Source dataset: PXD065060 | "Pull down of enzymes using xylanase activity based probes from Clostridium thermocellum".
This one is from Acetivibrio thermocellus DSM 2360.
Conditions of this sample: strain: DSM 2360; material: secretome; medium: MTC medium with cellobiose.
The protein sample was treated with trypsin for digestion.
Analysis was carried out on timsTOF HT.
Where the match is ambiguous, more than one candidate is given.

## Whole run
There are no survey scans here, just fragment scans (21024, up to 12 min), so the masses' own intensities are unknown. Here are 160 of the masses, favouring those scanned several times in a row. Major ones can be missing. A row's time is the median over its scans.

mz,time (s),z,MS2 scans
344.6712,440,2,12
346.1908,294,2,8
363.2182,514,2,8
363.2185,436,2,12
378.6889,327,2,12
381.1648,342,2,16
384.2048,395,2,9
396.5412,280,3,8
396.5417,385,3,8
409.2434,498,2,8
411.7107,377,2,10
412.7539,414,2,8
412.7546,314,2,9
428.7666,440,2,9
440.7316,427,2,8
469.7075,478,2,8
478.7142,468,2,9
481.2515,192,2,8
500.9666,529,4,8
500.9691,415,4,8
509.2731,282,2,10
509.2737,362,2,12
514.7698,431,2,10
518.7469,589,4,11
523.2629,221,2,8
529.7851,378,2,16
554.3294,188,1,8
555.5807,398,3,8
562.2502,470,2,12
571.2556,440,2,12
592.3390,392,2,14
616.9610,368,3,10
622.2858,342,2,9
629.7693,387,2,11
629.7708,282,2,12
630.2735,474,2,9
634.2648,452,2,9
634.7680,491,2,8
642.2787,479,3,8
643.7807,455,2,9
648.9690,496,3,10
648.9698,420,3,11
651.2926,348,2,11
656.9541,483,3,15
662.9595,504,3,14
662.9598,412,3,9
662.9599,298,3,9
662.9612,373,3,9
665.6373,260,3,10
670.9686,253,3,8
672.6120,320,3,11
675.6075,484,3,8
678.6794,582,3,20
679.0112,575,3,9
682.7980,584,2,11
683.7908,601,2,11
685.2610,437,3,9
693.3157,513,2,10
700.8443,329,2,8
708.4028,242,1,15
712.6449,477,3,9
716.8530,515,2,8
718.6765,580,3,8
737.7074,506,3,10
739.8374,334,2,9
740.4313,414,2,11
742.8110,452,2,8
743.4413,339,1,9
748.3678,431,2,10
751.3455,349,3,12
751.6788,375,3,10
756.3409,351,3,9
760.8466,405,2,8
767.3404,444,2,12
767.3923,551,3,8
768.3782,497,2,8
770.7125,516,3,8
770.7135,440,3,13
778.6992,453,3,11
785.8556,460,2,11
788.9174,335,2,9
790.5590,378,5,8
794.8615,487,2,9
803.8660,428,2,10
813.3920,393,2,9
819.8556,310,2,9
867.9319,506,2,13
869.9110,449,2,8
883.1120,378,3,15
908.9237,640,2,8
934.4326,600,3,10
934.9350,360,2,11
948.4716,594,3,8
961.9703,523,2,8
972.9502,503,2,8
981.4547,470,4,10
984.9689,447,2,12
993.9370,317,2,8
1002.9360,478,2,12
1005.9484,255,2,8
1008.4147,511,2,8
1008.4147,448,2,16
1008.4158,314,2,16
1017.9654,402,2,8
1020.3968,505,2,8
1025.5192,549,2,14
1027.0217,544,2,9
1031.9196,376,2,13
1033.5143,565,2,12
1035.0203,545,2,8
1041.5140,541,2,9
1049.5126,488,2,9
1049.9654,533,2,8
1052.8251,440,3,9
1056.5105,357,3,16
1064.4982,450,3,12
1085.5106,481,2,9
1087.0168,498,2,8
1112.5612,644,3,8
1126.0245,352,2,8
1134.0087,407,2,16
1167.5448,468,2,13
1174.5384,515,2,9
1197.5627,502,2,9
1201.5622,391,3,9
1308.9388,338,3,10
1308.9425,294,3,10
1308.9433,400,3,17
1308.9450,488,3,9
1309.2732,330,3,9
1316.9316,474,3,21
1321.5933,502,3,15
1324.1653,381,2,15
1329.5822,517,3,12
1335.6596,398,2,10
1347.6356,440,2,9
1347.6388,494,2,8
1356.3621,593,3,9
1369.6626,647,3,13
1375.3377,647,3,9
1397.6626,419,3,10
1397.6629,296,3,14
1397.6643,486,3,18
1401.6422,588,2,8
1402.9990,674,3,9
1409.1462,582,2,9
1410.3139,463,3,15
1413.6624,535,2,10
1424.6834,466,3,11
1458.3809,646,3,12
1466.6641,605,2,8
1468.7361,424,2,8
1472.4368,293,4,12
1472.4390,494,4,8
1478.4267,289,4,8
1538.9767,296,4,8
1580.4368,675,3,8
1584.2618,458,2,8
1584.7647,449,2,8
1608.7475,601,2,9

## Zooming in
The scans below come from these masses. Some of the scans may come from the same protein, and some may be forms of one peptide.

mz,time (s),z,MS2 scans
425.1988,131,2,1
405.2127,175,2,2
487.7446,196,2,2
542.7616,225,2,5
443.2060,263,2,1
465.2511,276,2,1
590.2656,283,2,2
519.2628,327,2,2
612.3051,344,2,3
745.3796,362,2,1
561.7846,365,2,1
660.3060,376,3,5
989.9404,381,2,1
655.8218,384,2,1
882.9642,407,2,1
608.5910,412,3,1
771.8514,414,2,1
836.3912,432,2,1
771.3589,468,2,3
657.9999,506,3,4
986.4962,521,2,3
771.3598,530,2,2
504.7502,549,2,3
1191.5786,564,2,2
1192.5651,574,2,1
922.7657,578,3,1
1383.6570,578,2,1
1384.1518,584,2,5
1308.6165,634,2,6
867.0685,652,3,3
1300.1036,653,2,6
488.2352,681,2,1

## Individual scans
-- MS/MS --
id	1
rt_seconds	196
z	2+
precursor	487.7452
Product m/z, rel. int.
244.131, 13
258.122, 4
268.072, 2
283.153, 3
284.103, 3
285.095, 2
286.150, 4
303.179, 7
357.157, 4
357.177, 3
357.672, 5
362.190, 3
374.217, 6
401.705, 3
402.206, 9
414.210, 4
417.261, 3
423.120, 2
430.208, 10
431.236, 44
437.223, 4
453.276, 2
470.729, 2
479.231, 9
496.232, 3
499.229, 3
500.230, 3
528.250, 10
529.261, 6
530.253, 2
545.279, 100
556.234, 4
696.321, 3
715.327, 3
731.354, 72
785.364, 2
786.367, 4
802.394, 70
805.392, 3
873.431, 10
Ranking: {"TAAWNGAQR": "99%"}
Matched peaks: b3 = 244.131, int. AW = 258.122, y2-NH3 = 286.150, y2 = 303.179, y6-NH3^2+ = 357.672, y3 = 374.217, y7^2+ = 401.705, y4-NH3 = 414.210, b4 = 430.208, y4 = 431.236, y8^2+ = 437.223, p-NH3^2+ = 479.231, y5-NH3 = 528.250, y5 = 545.279, y6 = 731.354, y7-NH3 = 785.364, y7 = 802.394, y8 = 873.431

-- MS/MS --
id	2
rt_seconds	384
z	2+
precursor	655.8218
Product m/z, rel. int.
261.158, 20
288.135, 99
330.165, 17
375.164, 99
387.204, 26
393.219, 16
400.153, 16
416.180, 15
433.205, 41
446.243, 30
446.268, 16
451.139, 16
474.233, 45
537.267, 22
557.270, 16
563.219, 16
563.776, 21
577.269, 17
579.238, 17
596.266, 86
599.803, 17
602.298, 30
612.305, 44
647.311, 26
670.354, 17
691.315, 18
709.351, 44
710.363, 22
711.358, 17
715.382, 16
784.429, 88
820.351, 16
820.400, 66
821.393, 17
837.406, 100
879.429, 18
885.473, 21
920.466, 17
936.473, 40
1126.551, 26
Ranking: {"SPW[+3.9949]VQIYGDNK": "90%"}
Matched peaks: y2 = 261.158, int. PW[+3.9949] = 288.135, b3 = 375.164, int. PW[+3.9949]V = 387.204, y4-NH3 = 416.180, y4 = 433.205, b4 = 474.233, y9^2+ = 563.776, y5-NH3 = 579.238, y5 = 596.266, b5 = 602.298, y10^2+ = 612.305, p-NH3^2+ = 647.311, y6 = 709.351, b6 = 715.382, y7 = 837.406, y8 = 936.473, y9 = 1126.551

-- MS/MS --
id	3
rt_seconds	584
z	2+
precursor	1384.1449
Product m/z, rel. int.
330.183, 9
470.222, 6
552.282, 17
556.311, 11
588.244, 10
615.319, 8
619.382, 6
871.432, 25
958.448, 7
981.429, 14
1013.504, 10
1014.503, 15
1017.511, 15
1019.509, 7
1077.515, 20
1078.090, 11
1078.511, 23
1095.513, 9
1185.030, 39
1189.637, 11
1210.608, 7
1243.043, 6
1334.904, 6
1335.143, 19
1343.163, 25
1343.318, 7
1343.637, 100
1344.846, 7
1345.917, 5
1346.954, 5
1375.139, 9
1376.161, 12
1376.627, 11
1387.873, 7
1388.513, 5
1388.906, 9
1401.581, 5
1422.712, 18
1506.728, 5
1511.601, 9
Ranking: {"GLLDGVGMQSHINADMN[+0.9840]GFSGIQNYK": "50%", "GLLDGVGMQSHIN[+0.9840]ADMNGFSGIQNYK": "5%"}
Matched peaks under the best match: y4 = 552.282, b9 = 871.432, b10 = 958.448, y9 = 1013.504, b11-H2O = 1077.515, b11-NH3 = 1078.511, b11 = 1095.513, y22^2+ = 1185.030, p-H2O^2+ = 1375.139

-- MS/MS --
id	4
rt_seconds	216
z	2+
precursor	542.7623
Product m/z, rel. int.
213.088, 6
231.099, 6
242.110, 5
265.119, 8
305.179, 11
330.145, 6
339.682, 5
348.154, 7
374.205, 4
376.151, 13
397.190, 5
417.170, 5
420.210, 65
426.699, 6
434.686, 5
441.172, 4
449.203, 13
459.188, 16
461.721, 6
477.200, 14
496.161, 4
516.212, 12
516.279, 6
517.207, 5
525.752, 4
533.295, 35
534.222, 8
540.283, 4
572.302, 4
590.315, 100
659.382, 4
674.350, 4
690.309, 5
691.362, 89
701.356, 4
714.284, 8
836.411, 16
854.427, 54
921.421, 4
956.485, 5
Ranking: {"ETYTGIN[+0.9840]GTK": "98%"}
Matched peaks: b2-H2O = 213.088, b2 = 231.099, int. TY = 265.119, y3 = 305.179, b3-H2O = 376.151, y4 = 420.210, b4-H2O = 477.200, y5 = 533.295, b5-H2O = 534.222, y6-H2O = 572.302, y6 = 590.315, y7 = 691.362, y8-H2O = 836.411, y8 = 854.427

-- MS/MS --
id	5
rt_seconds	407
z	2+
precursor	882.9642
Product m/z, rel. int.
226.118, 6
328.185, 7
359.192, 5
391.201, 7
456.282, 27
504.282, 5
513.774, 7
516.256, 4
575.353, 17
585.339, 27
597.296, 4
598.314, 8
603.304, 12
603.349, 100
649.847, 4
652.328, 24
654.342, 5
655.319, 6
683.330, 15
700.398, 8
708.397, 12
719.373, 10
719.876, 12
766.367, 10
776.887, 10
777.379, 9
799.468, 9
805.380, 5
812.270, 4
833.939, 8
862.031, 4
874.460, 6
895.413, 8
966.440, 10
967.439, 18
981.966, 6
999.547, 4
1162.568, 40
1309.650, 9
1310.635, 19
Ranking: {"VIDKFPVAENPSSSFK": "99%"}
Matched peaks: b3 = 328.185, b4 = 456.282, int. IDKF = 504.282, a5 = 575.353, b5-H2O = 585.339, b5 = 603.349, y6 = 652.328, y12^2+ = 655.319, b6 = 700.398, y13^2+ = 719.373, y13^2+ isotope = 719.876, y7 = 766.367, y14^2+ = 776.887, b7 = 799.468, p-NH3^2+ = 874.460, y8 = 895.413, y9 = 966.440, b9 = 999.547, y11 = 1162.568, y12 = 1309.650

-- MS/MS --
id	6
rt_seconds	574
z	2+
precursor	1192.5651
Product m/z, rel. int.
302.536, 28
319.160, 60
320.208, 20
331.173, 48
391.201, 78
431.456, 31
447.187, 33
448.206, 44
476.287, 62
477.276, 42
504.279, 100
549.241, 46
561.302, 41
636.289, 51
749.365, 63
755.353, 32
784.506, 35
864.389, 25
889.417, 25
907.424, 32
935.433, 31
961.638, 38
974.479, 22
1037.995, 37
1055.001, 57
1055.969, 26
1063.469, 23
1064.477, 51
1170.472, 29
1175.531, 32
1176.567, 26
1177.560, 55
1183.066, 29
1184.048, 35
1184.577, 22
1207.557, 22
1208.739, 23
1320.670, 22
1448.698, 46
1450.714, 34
Ranking: {"YINIGC[+57.0215]DVQITELDISTEN[+0.9840]GK isolated at M+1": "75%", "YINIGC[+57.0215]DVQ[+0.9840]ITELDISTEN[+0.9840]GK": "15%"}
Matched peaks under the best match: y3 = 319.160, b3 = 391.201, y4 = 448.206, a4 = 476.287, b4 = 504.279, y5 = 549.241, b5 = 561.302, y6 = 636.289, y7 = 749.365, y8 = 864.389, b8 = 935.433, b9 = 1063.469, b9 isotope = 1064.477, b10 = 1176.567, b10 isotope = 1177.560, p-H2O^2+ = 1183.066, y11 = 1207.557, y12 = 1320.670, y13 = 1448.698

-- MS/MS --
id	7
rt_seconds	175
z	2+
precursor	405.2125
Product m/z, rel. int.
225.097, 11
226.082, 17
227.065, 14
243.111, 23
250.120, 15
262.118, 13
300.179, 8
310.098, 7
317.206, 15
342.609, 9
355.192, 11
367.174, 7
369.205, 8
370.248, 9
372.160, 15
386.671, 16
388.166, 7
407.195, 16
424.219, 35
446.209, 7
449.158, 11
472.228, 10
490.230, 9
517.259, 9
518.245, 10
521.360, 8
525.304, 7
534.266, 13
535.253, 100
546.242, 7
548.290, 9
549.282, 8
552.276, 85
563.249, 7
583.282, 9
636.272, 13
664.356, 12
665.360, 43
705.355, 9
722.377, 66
Ranking: {"SGIQNYK": "98%"}
Matched peaks: int. QN = 243.111, y3-NH3 = 407.195, y3 = 424.219, y4-H2O = 534.266, y4-NH3 = 535.253, y4 = 552.276, y5 = 665.360, y6-NH3 = 705.355, y6 = 722.377

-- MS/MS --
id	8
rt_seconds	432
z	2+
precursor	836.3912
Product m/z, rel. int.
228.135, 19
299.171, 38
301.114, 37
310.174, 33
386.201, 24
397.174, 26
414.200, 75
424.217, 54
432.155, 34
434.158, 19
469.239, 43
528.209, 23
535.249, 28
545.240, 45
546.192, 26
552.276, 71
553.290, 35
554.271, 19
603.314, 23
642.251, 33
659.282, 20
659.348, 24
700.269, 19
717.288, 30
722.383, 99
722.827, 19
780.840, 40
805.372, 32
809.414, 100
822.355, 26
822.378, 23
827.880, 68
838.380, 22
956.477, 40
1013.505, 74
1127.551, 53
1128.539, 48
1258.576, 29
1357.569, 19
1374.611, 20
Relative to scan 7, the neutral mass is about 862.36 Da heavier. Shared peaks include scan 7's y3, y4 and y6.
Ranking: {"INADMNGFSGIQNYK": "99%"}
Matched peaks: b2 = 228.135, b3 = 299.171, int. NAD = 301.114, y2 = 310.174, a4 = 386.201, b4-NH3 = 397.174, b4 = 414.200, y3 = 424.217, int. NADM = 432.155, b5-NH3 = 528.209, y4-NH3 = 535.249, b5 = 545.240, y4 = 552.276, b6-NH3 = 642.251, b6 = 659.282, y6 = 722.383, y13^2+ = 722.827, y7 = 809.414, p-NH3^2+ = 827.880, y8 = 956.477, y9 = 1013.505, y10 = 1127.551, y11 = 1258.576

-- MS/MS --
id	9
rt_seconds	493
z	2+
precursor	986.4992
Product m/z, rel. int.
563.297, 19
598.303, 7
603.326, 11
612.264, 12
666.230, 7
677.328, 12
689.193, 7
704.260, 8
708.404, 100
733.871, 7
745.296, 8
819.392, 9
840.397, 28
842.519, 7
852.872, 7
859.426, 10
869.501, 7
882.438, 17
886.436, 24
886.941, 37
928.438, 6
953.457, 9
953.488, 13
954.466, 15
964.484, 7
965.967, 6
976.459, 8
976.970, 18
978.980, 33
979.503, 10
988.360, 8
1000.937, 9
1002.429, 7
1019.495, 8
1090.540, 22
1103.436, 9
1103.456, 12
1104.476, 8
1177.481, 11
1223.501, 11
Ranking: {"TVGPNQWVHLYNPQYR": "90%"}
Matched peaks: y4 = 563.297, y5 = 677.328, y6 = 840.397, b8 = 882.438, y14^2+ = 886.436, y14^2+ isotope = 886.941, y7 = 953.488, b9 = 1019.495, y8 = 1090.540

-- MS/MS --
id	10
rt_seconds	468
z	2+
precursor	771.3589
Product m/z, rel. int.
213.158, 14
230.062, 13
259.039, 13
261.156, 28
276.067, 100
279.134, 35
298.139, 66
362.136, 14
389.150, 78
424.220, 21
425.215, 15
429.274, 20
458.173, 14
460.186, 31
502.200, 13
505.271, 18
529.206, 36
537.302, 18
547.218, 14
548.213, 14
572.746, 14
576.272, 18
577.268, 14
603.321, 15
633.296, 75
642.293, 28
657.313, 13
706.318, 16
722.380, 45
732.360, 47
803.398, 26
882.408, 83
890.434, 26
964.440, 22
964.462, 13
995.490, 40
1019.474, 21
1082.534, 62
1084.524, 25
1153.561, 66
Ranking: {"DC[+57.0215]IASIC[+57.0215]ANLYNK": "99%"}
Matched peaks: y2 = 261.156, b2 = 276.067, b3 = 389.150, y3 = 424.220, b4 = 460.186, b5-H2O = 529.206, y4 = 537.302, b5 = 547.218, b6-H2O = 642.293, y6 = 722.380, y7 = 882.408, y8 = 995.490, y9 = 1082.534, y10 = 1153.561

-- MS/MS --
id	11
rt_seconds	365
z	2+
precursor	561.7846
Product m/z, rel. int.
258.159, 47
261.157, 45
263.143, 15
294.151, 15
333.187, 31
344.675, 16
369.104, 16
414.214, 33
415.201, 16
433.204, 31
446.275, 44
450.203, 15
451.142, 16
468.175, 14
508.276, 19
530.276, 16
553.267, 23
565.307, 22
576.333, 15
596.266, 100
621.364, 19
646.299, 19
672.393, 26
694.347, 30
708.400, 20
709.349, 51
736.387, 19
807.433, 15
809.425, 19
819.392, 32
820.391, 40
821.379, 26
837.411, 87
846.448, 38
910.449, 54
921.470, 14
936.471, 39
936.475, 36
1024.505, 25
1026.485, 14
Against scan 2, this peptide measures about 188.07 Da lighter. Recurring here: that scan's y2, y4, y5, y6, y7 and y8. Shifted by that mass: scan 2's b5 to 414.214 (b3 here).
Ranking: {"WVQIYGDNK": "99%"}
Matched peaks: a2 = 258.159, y2 = 261.157, b3 = 414.214, y4 = 433.204, p-NH3^2+ = 553.267, y5 = 596.266, y6 = 709.349, y7-H2O = 819.392, y7-NH3 = 820.391, y7 = 837.411, y8 = 936.475

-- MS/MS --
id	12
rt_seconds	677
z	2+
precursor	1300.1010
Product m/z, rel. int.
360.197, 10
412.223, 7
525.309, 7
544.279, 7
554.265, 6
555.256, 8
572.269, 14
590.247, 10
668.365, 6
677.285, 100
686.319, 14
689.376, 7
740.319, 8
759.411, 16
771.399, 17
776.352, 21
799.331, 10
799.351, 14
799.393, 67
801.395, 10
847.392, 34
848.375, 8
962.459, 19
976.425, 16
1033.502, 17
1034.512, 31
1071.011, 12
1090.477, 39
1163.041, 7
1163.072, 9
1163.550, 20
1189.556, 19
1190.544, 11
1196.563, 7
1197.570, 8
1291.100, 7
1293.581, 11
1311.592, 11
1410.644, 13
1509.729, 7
Ranking: {"[-17.0265]-QYPSLNLYAYDVVNEAVSDDANR": "99%"}
Matched peaks: y3 = 360.197, a5 = 544.279, b5-H2O = 554.265, b5-NH3 = 555.256, b5 = 572.269, y5 = 590.247, y6 = 677.285, b6 = 686.319, a7 = 771.399, y7 = 776.352, b7 = 799.393, y8 = 847.392, b8 = 962.459, y9 = 976.425, b9 = 1033.502, y19^2+ = 1071.011, y10 = 1090.477, y21^2+ = 1163.041, y21^2+ isotope = 1163.550, y11 = 1189.556, b10 = 1196.563, b10 isotope = 1197.570, p-H2O^2+ = 1291.100, b11-H2O = 1293.581, b11 = 1311.592, b12 = 1410.644, b13 = 1509.729

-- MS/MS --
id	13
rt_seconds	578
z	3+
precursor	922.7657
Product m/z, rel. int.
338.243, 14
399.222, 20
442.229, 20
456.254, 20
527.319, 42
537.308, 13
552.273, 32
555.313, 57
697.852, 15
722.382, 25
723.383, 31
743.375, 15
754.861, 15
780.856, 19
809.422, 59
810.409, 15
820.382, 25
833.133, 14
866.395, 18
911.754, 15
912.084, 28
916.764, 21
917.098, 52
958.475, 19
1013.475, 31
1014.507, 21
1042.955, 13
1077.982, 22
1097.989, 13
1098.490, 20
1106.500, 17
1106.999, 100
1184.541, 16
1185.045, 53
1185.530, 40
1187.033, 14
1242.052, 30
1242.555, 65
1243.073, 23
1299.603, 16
Relative to scan 8, the neutral mass is about 1094.51 Da heavier. The peaks in common include that scan's y4, y6 and y7.
Ranking: {"GLLDGVGMQSHINADMNGFSGIQNYK": "90%"}
Matched peaks: b4 = 399.222, a6 = 527.319, b6-H2O = 537.308, y4 = 552.273, b6 = 555.313, y6 = 722.382, b8 = 743.375, b15^2+ = 754.861, y7 = 809.422, b16^2+ = 820.382, p-H2O^3+ = 916.764, p-NH3^3+ = 917.098, b10 = 958.475, b21-NH3^2+ = 1042.955, y19^2+ = 1077.982, y20-NH3^2+ = 1097.989, y20-NH3^2+ isotope = 1098.490, y20^2+ = 1106.500, y22^2+ = 1184.541, y23^2+ = 1242.052, y23^2+ isotope = 1242.555

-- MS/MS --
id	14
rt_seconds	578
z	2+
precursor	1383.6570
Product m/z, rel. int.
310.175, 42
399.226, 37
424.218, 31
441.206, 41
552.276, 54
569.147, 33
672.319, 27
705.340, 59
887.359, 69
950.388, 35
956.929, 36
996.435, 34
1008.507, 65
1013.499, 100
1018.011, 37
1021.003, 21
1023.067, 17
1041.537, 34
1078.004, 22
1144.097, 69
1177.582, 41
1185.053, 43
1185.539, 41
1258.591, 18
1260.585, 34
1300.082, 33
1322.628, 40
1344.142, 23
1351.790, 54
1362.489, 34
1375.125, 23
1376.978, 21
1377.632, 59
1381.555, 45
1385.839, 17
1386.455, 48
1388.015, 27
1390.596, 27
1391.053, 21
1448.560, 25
The same neutral mass as scan 13, at another charge and at about the same time. The peaks in common include scan 13's b4, y4 and y19^2+.
Ranking: {"GLLDGVGMQSHINADMNGFSGIQNYK": "90%"}
Matched peaks: y2 = 310.175, b4 = 399.226, y3 = 424.218, y4 = 552.276, y9 = 1013.499, y19^2+ = 1078.004, y11 = 1258.591, b13 = 1322.628, p-NH3^2+ = 1375.125

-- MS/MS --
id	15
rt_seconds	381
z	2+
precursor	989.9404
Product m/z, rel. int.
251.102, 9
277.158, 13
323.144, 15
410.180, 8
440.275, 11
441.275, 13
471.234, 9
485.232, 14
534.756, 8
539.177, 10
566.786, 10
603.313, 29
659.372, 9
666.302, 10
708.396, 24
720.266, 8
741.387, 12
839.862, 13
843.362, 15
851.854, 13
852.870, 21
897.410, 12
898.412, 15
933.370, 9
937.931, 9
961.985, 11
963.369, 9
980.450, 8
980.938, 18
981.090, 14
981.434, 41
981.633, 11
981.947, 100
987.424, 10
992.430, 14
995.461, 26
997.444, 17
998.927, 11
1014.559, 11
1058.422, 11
Ranking: {"LYYNDYNEYWDHKR": "60%"}
Matched peaks: b2 = 277.158, y3 = 440.275, y5 = 741.387, y12-NH3^2+ = 843.362, y12^2+ = 851.854, p-H2O^2+ = 980.938, p-NH3^2+ = 981.434, b8-NH3 = 1058.422

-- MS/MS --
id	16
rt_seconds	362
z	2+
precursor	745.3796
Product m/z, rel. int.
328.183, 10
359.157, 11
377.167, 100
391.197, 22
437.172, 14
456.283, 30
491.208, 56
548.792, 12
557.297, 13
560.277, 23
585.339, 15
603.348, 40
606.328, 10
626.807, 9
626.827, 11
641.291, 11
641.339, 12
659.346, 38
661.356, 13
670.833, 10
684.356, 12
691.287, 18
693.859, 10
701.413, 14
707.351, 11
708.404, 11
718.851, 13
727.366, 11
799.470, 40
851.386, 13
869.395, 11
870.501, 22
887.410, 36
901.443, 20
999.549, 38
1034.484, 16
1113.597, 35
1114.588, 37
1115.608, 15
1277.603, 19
Compared with scan 5, the neutral mass is about 275.17 Da lighter. Shared peaks include scan 5's b3, b4, b5, b7 and b9. Moved by the same mass: scan 5's y6 to 377.167 (y4 here), y7 to 491.208 (y5 here), y9 to 691.287 (y7 here), y11 to 887.410 (y9 here), y12 to 1034.484 (y10 here).
Ranking: {"VIDKFPVAENPSSS": "99%"}
Matched peaks: b3 = 328.183, y4-H2O = 359.157, y4 = 377.167, int. DKF = 391.197, b4 = 456.283, y5 = 491.208, b10-NH3^2+ = 548.792, b10^2+ = 557.297, b5-H2O = 585.339, b5 = 603.348, b13-NH3^2+ = 684.356, y7 = 691.287, b7 = 799.470, y9-H2O = 869.395, b8 = 870.501, y9 = 887.410, b9 = 999.549, y10 = 1034.484, b10 = 1113.597, y12 = 1277.603

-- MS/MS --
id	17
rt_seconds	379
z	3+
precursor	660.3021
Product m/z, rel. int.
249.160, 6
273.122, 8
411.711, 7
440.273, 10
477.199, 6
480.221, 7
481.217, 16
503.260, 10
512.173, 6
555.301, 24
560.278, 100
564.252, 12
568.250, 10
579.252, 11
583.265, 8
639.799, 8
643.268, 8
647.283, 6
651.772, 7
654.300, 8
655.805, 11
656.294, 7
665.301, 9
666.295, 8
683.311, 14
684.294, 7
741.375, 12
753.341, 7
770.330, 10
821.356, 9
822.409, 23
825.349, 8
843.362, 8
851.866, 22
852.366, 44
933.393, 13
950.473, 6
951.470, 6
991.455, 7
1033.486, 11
Ranking: {"LYYNDYNEYWDHKR": "90%"}
Matched peaks: a2 = 249.160, y3 = 440.273, y4 = 555.301, y12^3+ = 568.250, y9-NH3^2+ = 647.283, p-H2O^3+ = 654.300, y9^2+ = 655.805, y5 = 741.375, y11^2+ = 770.330, y12-NH3^2+ = 843.362, y12^2+ = 851.866, y12^2+ isotope = 852.366, y13^2+ = 933.393, y7 = 1033.486

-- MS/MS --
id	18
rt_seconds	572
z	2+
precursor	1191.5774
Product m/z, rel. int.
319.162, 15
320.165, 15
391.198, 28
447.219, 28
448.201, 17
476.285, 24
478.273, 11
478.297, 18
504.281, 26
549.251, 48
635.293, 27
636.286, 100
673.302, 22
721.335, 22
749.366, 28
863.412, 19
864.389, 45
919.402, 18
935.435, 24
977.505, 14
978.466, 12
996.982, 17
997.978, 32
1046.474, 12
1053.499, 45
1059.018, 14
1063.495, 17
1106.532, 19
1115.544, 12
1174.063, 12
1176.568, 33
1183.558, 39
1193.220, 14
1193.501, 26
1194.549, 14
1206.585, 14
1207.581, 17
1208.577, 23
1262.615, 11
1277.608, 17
Ranking: {"YINIGC[+57.0215]DVQITELDISTENGK": "99%"}
Matched peaks: b3 = 391.198, y4 = 447.219, a4 = 476.285, b4 = 504.281, y6 = 635.293, b6 = 721.335, y8 = 863.412, b8 = 935.435, b9-NH3 = 1046.474, y19^2+ = 1053.499, b9 = 1063.495, b10 = 1176.568, y11 = 1206.585, y11 isotope = 1207.581, y11 2nd isotope = 1208.577, b11 = 1277.608

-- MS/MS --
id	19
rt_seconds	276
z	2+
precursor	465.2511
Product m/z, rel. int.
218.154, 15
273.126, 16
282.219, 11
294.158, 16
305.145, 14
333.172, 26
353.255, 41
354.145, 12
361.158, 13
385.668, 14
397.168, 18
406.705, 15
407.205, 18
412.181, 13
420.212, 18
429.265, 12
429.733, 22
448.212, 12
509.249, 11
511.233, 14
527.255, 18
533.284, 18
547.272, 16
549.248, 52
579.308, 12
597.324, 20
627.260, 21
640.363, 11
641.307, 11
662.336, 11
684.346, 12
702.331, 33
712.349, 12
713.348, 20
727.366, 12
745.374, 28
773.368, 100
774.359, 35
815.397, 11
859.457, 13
Ranking: {"AIT[-18.0106]LTDDAK": "90%"}
Matched peaks: y2 = 218.154, y3 = 333.172, y8^2+ = 429.733, y4 = 448.212, y5 = 549.248, b6-H2O = 579.308, b6 = 597.324, y6 = 662.336, b7 = 712.349, y7-H2O = 727.366, y7 = 745.374

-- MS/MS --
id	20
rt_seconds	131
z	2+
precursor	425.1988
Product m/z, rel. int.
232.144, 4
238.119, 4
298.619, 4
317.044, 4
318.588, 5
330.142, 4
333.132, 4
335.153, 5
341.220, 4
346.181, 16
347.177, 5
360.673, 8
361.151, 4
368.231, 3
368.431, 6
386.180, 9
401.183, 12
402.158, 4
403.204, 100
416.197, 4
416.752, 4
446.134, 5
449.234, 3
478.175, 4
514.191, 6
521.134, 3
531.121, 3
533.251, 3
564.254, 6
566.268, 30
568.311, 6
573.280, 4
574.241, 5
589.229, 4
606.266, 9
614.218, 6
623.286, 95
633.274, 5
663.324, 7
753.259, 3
Ranking: {"EPGYGNGR": "99%"}
Matched peaks: y2 = 232.144, y3 = 346.181, y7^2+ = 360.673, y4-NH3 = 386.180, y4 = 403.204, y5 = 566.268, y6-NH3 = 606.266, y6 = 623.286

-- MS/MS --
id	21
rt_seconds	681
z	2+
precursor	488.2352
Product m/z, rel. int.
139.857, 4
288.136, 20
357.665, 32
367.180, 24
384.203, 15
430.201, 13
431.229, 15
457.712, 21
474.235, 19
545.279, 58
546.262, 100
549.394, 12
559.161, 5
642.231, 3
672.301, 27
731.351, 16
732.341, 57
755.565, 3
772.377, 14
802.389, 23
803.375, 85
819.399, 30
Compared with scan 1, this peptide measures about 0.98 Da heavier. Shared peaks include that scan's b4 and y4. Moved by the same mass: that scan's y5 to 546.262, y6 to 732.341, y7 to 803.375.
Ranking: {"TAAWN[+0.9840]GAQR": "98%"}
Matched peaks: b4 = 430.201, y4 = 431.229, y5 = 546.262, y6 = 732.341, y7 = 803.375

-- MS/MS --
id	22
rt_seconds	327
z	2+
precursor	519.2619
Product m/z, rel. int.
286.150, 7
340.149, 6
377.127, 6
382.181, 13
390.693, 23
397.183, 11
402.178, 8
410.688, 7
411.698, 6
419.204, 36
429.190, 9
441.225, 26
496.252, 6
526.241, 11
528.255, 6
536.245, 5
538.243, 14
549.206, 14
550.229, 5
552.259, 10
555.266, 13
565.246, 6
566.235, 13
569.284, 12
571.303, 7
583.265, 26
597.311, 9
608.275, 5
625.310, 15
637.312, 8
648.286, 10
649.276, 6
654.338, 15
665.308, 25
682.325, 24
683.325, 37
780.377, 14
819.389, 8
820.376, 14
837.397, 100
Ranking: {"TVGPNQWVH": "99%"}
Matched peaks: y6-NH3^2+ = 382.181, y6^2+ = 390.693, int. GPNQ = 397.183, y7-NH3^2+ = 410.688, y7^2+ = 419.204, int. NQW = 429.190, y3 = 441.225, int. PNQW = 526.241, int. NQWV = 528.255, y4-NH3 = 552.259, y4 = 569.284, int. PNQWV = 625.310, y5 = 683.325, y6 = 780.377, y7-NH3 = 820.376, y7 = 837.397

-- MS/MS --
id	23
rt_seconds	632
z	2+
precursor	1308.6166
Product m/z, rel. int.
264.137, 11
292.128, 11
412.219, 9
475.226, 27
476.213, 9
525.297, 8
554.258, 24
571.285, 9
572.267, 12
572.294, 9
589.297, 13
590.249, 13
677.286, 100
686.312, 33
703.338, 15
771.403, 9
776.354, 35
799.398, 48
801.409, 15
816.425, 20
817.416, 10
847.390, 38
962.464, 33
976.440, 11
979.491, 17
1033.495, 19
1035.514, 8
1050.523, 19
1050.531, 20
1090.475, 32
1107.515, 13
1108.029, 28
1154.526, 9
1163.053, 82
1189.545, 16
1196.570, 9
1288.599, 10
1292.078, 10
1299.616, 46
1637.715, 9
Relative to scan 12, the neutral mass is about 17.03 Da heavier. Recurring here: that scan's y5, y6, y7, y8, y9, y10, y11 and y21^2+. Shifted by that mass: that scan's b5 to 589.297, b6 to 703.338, b7 to 816.425, b8 to 979.491, b9 to 1050.523.
Ranking: {"QYPSLNLYAYDVVNEAVSDDANR": "99%"}
Matched peaks: a2 = 264.137, b2 = 292.128, int. PSLN = 412.219, y4 = 475.226, b4 = 476.213, b5-H2O = 571.285, b5-NH3 = 572.267, b5 = 589.297, y5 = 590.249, y6 = 677.286, b6-NH3 = 686.312, b6 = 703.338, y7 = 776.354, b7-NH3 = 799.398, b7 = 816.425, y8 = 847.390, b8-NH3 = 962.464, y9 = 976.440, b8 = 979.491, b9-NH3 = 1033.495, b9 = 1050.523, y10 = 1090.475, y21-NH3^2+ = 1154.526, y21^2+ = 1163.053, y11 = 1189.545, b10-NH3 = 1196.570, y12 = 1288.599, p-H2O^2+ = 1299.616

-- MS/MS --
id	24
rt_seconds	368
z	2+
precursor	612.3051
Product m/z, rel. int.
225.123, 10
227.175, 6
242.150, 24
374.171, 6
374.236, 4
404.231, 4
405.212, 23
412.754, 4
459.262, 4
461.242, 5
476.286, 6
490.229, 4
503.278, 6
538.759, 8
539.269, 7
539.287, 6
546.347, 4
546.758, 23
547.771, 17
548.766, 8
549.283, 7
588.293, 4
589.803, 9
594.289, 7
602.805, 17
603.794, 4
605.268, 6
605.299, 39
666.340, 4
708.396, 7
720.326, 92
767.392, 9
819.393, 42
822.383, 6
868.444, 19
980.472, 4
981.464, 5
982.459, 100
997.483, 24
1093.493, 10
Ranking: {"LQYVDGSGTQR": "99%"}
Matched peaks: b2-NH3 = 225.123, b2 = 242.150, b3 = 405.212, y4 = 461.242, y10-H2O^2+ = 546.758, p-NH3^2+ = 603.794, y6 = 605.299, y7 = 720.326, y8 = 819.393, y9 = 982.459, y10-NH3 = 1093.493

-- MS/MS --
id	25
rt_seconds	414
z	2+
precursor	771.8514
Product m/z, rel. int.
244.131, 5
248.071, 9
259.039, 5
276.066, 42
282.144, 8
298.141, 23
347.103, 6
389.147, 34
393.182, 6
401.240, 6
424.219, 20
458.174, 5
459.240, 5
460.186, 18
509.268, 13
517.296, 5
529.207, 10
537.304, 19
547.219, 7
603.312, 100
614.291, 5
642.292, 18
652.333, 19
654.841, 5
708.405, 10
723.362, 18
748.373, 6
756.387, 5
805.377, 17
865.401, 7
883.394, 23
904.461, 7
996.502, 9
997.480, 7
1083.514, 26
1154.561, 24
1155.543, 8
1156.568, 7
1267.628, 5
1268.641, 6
Compared with scan 10, this peptide measures about 0.99 Da heavier. The peaks in common include scan 10's b2, b3, b4, b5, y3 and y4. Moved by the same mass: that scan's y6 to 723.362, y7 to 883.394, y9 to 1083.514, y10 to 1154.561.
Ranking: {"DC[+57.0215]IASIC[+57.0215]AN[+0.9840]LYNK": "99%"}
Matched peaks: y2-NH3 = 244.131, a2 = 248.071, b2 = 276.066, int. C[+57.0215]AN[+0.9840] = 347.103, b3 = 389.147, y3 = 424.219, b4 = 460.186, b5-H2O = 529.207, y4 = 537.304, b5 = 547.219, b6-H2O = 642.292, y5 = 652.333, y6 = 723.362, y7 = 883.394, y8 = 996.502, y9 = 1083.514, y10 = 1154.561, y11 = 1267.628, y11 isotope = 1268.641

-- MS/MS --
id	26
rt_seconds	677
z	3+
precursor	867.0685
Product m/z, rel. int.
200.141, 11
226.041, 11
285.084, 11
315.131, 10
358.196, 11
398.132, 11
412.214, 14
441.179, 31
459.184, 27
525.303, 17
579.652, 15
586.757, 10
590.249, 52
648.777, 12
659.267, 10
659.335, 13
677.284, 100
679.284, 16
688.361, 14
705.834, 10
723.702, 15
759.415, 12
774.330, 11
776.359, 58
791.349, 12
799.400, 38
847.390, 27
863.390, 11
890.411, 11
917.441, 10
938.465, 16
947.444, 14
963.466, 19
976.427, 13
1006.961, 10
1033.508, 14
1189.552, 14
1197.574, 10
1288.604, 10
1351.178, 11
Same neutral mass as scan 12, at another charge and at about the same time. Shared peaks include scan 12's b7, b9, y5, y6, y7, y8, y9 and y11.
Ranking: {"[-17.0265]-QYPSLNLYAYDVVNEAVSDDANR": "90%"}
Matched peaks: int. NEA = 315.131, b4-H2O = 441.179, b4 = 459.184, int. PSLNL = 525.303, y11-NH3^2+ = 586.757, y5 = 590.249, y6-H2O = 659.267, y6 = 677.284, int. PSLNLY = 688.361, y7 = 776.359, b7 = 799.400, y8 = 847.390, y9 = 976.427, b9 = 1033.508, y11 = 1189.552, y12 = 1288.604

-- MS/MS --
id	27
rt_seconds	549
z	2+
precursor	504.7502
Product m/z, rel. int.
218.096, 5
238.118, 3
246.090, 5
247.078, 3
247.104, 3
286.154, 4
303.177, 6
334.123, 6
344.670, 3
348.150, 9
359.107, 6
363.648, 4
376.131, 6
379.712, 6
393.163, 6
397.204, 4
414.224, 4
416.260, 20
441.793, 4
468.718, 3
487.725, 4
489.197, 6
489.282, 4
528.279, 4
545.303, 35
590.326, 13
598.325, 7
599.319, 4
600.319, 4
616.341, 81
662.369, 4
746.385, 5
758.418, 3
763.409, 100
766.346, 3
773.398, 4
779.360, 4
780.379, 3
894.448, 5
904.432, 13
Ranking: {"NMFAEIQR": "99%"}
Matched peaks: a2 = 218.096, b2 = 246.090, y2-NH3 = 286.154, y2 = 303.177, b3-NH3 = 376.131, b3 = 393.163, y3 = 416.260, y4-NH3 = 528.279, y4 = 545.303, y5-H2O = 598.325, y5-NH3 = 599.319, y5 = 616.341, y6-NH3 = 746.385, y6 = 763.409, y7 = 894.448

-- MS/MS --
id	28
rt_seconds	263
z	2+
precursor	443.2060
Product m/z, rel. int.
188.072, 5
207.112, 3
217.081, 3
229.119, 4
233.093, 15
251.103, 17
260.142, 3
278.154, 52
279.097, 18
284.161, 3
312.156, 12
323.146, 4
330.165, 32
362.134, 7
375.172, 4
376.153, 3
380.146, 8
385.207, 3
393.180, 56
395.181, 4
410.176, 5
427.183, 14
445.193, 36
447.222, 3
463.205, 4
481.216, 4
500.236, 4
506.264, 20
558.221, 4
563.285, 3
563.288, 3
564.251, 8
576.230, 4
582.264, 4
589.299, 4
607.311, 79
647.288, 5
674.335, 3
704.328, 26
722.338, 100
Ranking: {"YDTIDMK": "99%"}
Matched peaks: int. DT = 217.081, int. ID = 229.119, a2 = 251.103, y2-H2O = 260.142, y2 = 278.154, b2 = 279.097, int. DTI-H2O = 312.156, int. DTI = 330.165, b3-H2O = 362.134, y3-H2O = 375.172, y3-NH3 = 376.153, b3 = 380.146, y3 = 393.180, int. DTID = 445.193, y4 = 506.264, y5-H2O = 589.299, y5 = 607.311, y6-H2O = 704.328, y6 = 722.338

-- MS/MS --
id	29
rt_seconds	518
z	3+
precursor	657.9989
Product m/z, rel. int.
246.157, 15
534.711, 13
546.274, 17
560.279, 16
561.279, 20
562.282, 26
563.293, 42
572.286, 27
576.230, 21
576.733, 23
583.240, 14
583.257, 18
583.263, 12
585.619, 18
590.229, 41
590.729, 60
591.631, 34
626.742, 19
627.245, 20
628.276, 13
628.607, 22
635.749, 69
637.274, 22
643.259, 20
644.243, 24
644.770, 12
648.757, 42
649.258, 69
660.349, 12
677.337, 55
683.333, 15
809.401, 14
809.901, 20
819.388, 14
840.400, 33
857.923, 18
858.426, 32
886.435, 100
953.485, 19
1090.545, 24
Same neutral mass as scan 9, in a different charge state and at about the same time. The peaks in common include scan 9's y4, y5, y6, y7, y8 and y14^2+.
Ranking: {"TVGPNQWVHLYNPQYR": "99%"}
Matched peaks: y4 = 563.293, y13^3+ = 572.286, y5 = 677.337, y12^2+ = 809.401, y12^2+ isotope = 809.901, y6 = 840.400, y13^2+ = 857.923, y13^2+ isotope = 858.426, y14^2+ = 886.435, y7 = 953.485, y8 = 1090.545

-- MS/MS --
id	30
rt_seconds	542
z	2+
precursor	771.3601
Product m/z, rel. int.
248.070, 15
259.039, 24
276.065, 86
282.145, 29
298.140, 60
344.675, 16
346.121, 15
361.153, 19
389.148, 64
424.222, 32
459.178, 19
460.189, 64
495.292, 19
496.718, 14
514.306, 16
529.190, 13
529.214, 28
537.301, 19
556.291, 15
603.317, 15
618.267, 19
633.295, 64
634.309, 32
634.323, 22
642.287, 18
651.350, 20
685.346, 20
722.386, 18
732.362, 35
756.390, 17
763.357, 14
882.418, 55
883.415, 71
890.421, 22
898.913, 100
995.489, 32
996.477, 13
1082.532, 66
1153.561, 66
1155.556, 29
The same precursor as scan 10. Shared peaks include that scan's b4, y3, y4, y6, y7, y8, y9 and y10.
Ranking: {"DC[+57.0215]IASIC[+57.0215]ANLYNK": "99%"}
Matched peaks: a2 = 248.070, b2 = 276.065, int. C[+57.0215]AN = 346.121, a3 = 361.153, b3 = 389.148, y3 = 424.222, b4 = 460.189, b5-H2O = 529.214, y4 = 537.301, y5-NH3 = 634.323, b6-H2O = 642.287, y5 = 651.350, y6 = 722.386, y7 = 882.418, y8 = 995.489, y9 = 1082.532, y10 = 1153.561

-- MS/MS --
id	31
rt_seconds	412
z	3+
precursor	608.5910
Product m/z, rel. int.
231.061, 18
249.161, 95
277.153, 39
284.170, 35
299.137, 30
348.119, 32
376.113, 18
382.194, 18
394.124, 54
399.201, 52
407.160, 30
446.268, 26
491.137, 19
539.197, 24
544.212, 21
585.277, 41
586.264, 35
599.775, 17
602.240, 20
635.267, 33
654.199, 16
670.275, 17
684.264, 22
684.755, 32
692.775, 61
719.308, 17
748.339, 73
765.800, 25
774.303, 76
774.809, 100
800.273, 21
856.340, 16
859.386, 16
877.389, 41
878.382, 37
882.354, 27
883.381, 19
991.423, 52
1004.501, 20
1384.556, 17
Ranking: {"LYYN[+0.9840]DYNEYWDHK": "99%"}
Matched peaks: int. N[+0.9840]D = 231.061, a2 = 249.161, b2 = 277.153, y2 = 284.170, int. YN[+0.9840]D = 394.124, y3 = 399.201, y4 = 585.277, y9^2+ = 635.267, b5 = 670.275, y10-NH3^2+ = 684.264, y10^2+ = 692.775, y5 = 748.339, y11-NH3^2+ = 765.800, y11^2+ = 774.303, y11^2+ isotope = 774.809, y6-H2O = 859.386, y6 = 877.389, y7 = 991.423, y10 = 1384.556

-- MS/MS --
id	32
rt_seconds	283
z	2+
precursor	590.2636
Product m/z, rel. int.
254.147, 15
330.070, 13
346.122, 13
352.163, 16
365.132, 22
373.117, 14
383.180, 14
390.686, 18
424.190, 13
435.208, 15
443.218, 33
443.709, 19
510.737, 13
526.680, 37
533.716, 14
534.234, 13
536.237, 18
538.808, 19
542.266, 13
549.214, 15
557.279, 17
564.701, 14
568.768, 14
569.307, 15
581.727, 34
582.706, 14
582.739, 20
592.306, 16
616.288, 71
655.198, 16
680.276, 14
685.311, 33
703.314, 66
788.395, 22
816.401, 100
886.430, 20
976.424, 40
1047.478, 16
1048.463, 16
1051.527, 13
Ranking: {"RDC[+57.0215]IASIC[+57.0215]AN": "95%"}
Matched peaks: b6^2+ = 352.163, b5 = 616.288, b6-H2O = 685.311, b6 = 703.314, b7 = 816.401, b8 = 976.424, b9 = 1047.478

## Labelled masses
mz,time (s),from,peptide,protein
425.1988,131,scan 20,EPGYGNGR,Beta-xylanase (A3DDW7)
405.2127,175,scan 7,SGIQNYK,Beta-xylanase (A3DDW7)
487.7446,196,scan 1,TAAWNGAQR,Beta-xylanase (A3DDW7)
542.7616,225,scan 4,ETYTGIN[+0.9840]GTK,Beta-xylanase (A3DDW7)
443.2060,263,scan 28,YDTIDMK,Beta-xylanase (A3DDW7)
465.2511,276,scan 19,AIT[-18.0106]LTDDAK,Beta-xylanase (A3DDW7)
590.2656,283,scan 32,RDC[+57.0215]IASIC[+57.0215]AN,Beta-xylanase (A3DDW7)
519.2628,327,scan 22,TVGPNQWVH,Beta-xylanase (A3DDW7)
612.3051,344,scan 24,LQYVDGSGTQR,Beta-xylanase (A3DDW7)
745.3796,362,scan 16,VIDKFPVAENPSSS,Beta-xylanase (A3DDW7)
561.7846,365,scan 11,WVQIYGDNK,Beta-xylanase (A3DDW7)
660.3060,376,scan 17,LYYNDYNEYWDHKR,Beta-xylanase (A3DDW7)
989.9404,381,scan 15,LYYNDYNEYWDHKR (uncertain),"Beta-xylanase (A3DDW7), if the peptide is right"
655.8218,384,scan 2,SPW[+3.9949]VQIYGDNK,Beta-xylanase (A3DDW7)
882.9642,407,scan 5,VIDKFPVAENPSSSFK,Beta-xylanase (A3DDW7)
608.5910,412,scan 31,LYYN[+0.9840]DYNEYWDHK,Beta-xylanase (A3DDW7)
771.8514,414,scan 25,DC[+57.0215]IASIC[+57.0215]AN[+0.9840]LYNK,Beta-xylanase (A3DDW7)
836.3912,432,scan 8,INADMNGFSGIQNYK,Beta-xylanase (A3DDW7)
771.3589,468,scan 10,DC[+57.0215]IASIC[+57.0215]ANLYNK,Beta-xylanase (A3DDW7)
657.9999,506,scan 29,TVGPNQWVHLYNPQYR,Beta-xylanase (A3DDW7)
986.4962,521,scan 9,TVGPNQWVHLYNPQYR,Beta-xylanase (A3DDW7)
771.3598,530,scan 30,DC[+57.0215]IASIC[+57.0215]ANLYNK,Beta-xylanase (A3DDW7)
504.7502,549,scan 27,NMFAEIQR,Beta-xylanase (A3DDW7)
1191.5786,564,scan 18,YINIGC[+57.0215]DVQITELDISTENGK,Beta-xylanase (A3DDW7)
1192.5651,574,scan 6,YINIGC[+57.0215]DVQITELDISTEN[+0.9840]GK isolated at M+1 (uncertain),Beta-xylanase (A3DDW7)
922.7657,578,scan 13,GLLDGVGMQSHINADMNGFSGIQNYK,Beta-xylanase (A3DDW7)
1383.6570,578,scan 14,GLLDGVGMQSHINADMNGFSGIQNYK,Beta-xylanase (A3DDW7)
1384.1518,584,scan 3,GLLDGVGMQSHINADMN[+0.9840]GFSGIQNYK (uncertain),"Beta-xylanase (A3DDW7), if the peptide is right"
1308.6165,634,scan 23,QYPSLNLYAYDVVNEAVSDDANR,Beta-xylanase (A3DDW7)
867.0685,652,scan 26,[-17.0265]-QYPSLNLYAYDVVNEAVSDDANR,Beta-xylanase (A3DDW7)
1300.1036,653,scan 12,[-17.0265]-QYPSLNLYAYDVVNEAVSDDANR,Beta-xylanase (A3DDW7)
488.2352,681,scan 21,TAAWN[+0.9840]GAQR,Beta-xylanase (A3DDW7)

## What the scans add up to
- Scans 1, 2, 4, 5, 6, 7, 8, 9, 10, 11, 12, 13, 14, 16, 17, 18, 19, 20, 21, 22, 23, 24, 25, 26, 27, 28, 29, 30, 31 and 32: 22 peptides of Beta-xylanase (Cthe_0912, A3DDW7). These scans cover residues 315-345, 354-372, 391-443, 449-469, 608-616, 650-683, 756-764, 790-805 and 832-841 of its 1077 residues. Scans 3 and 15 may belong here too.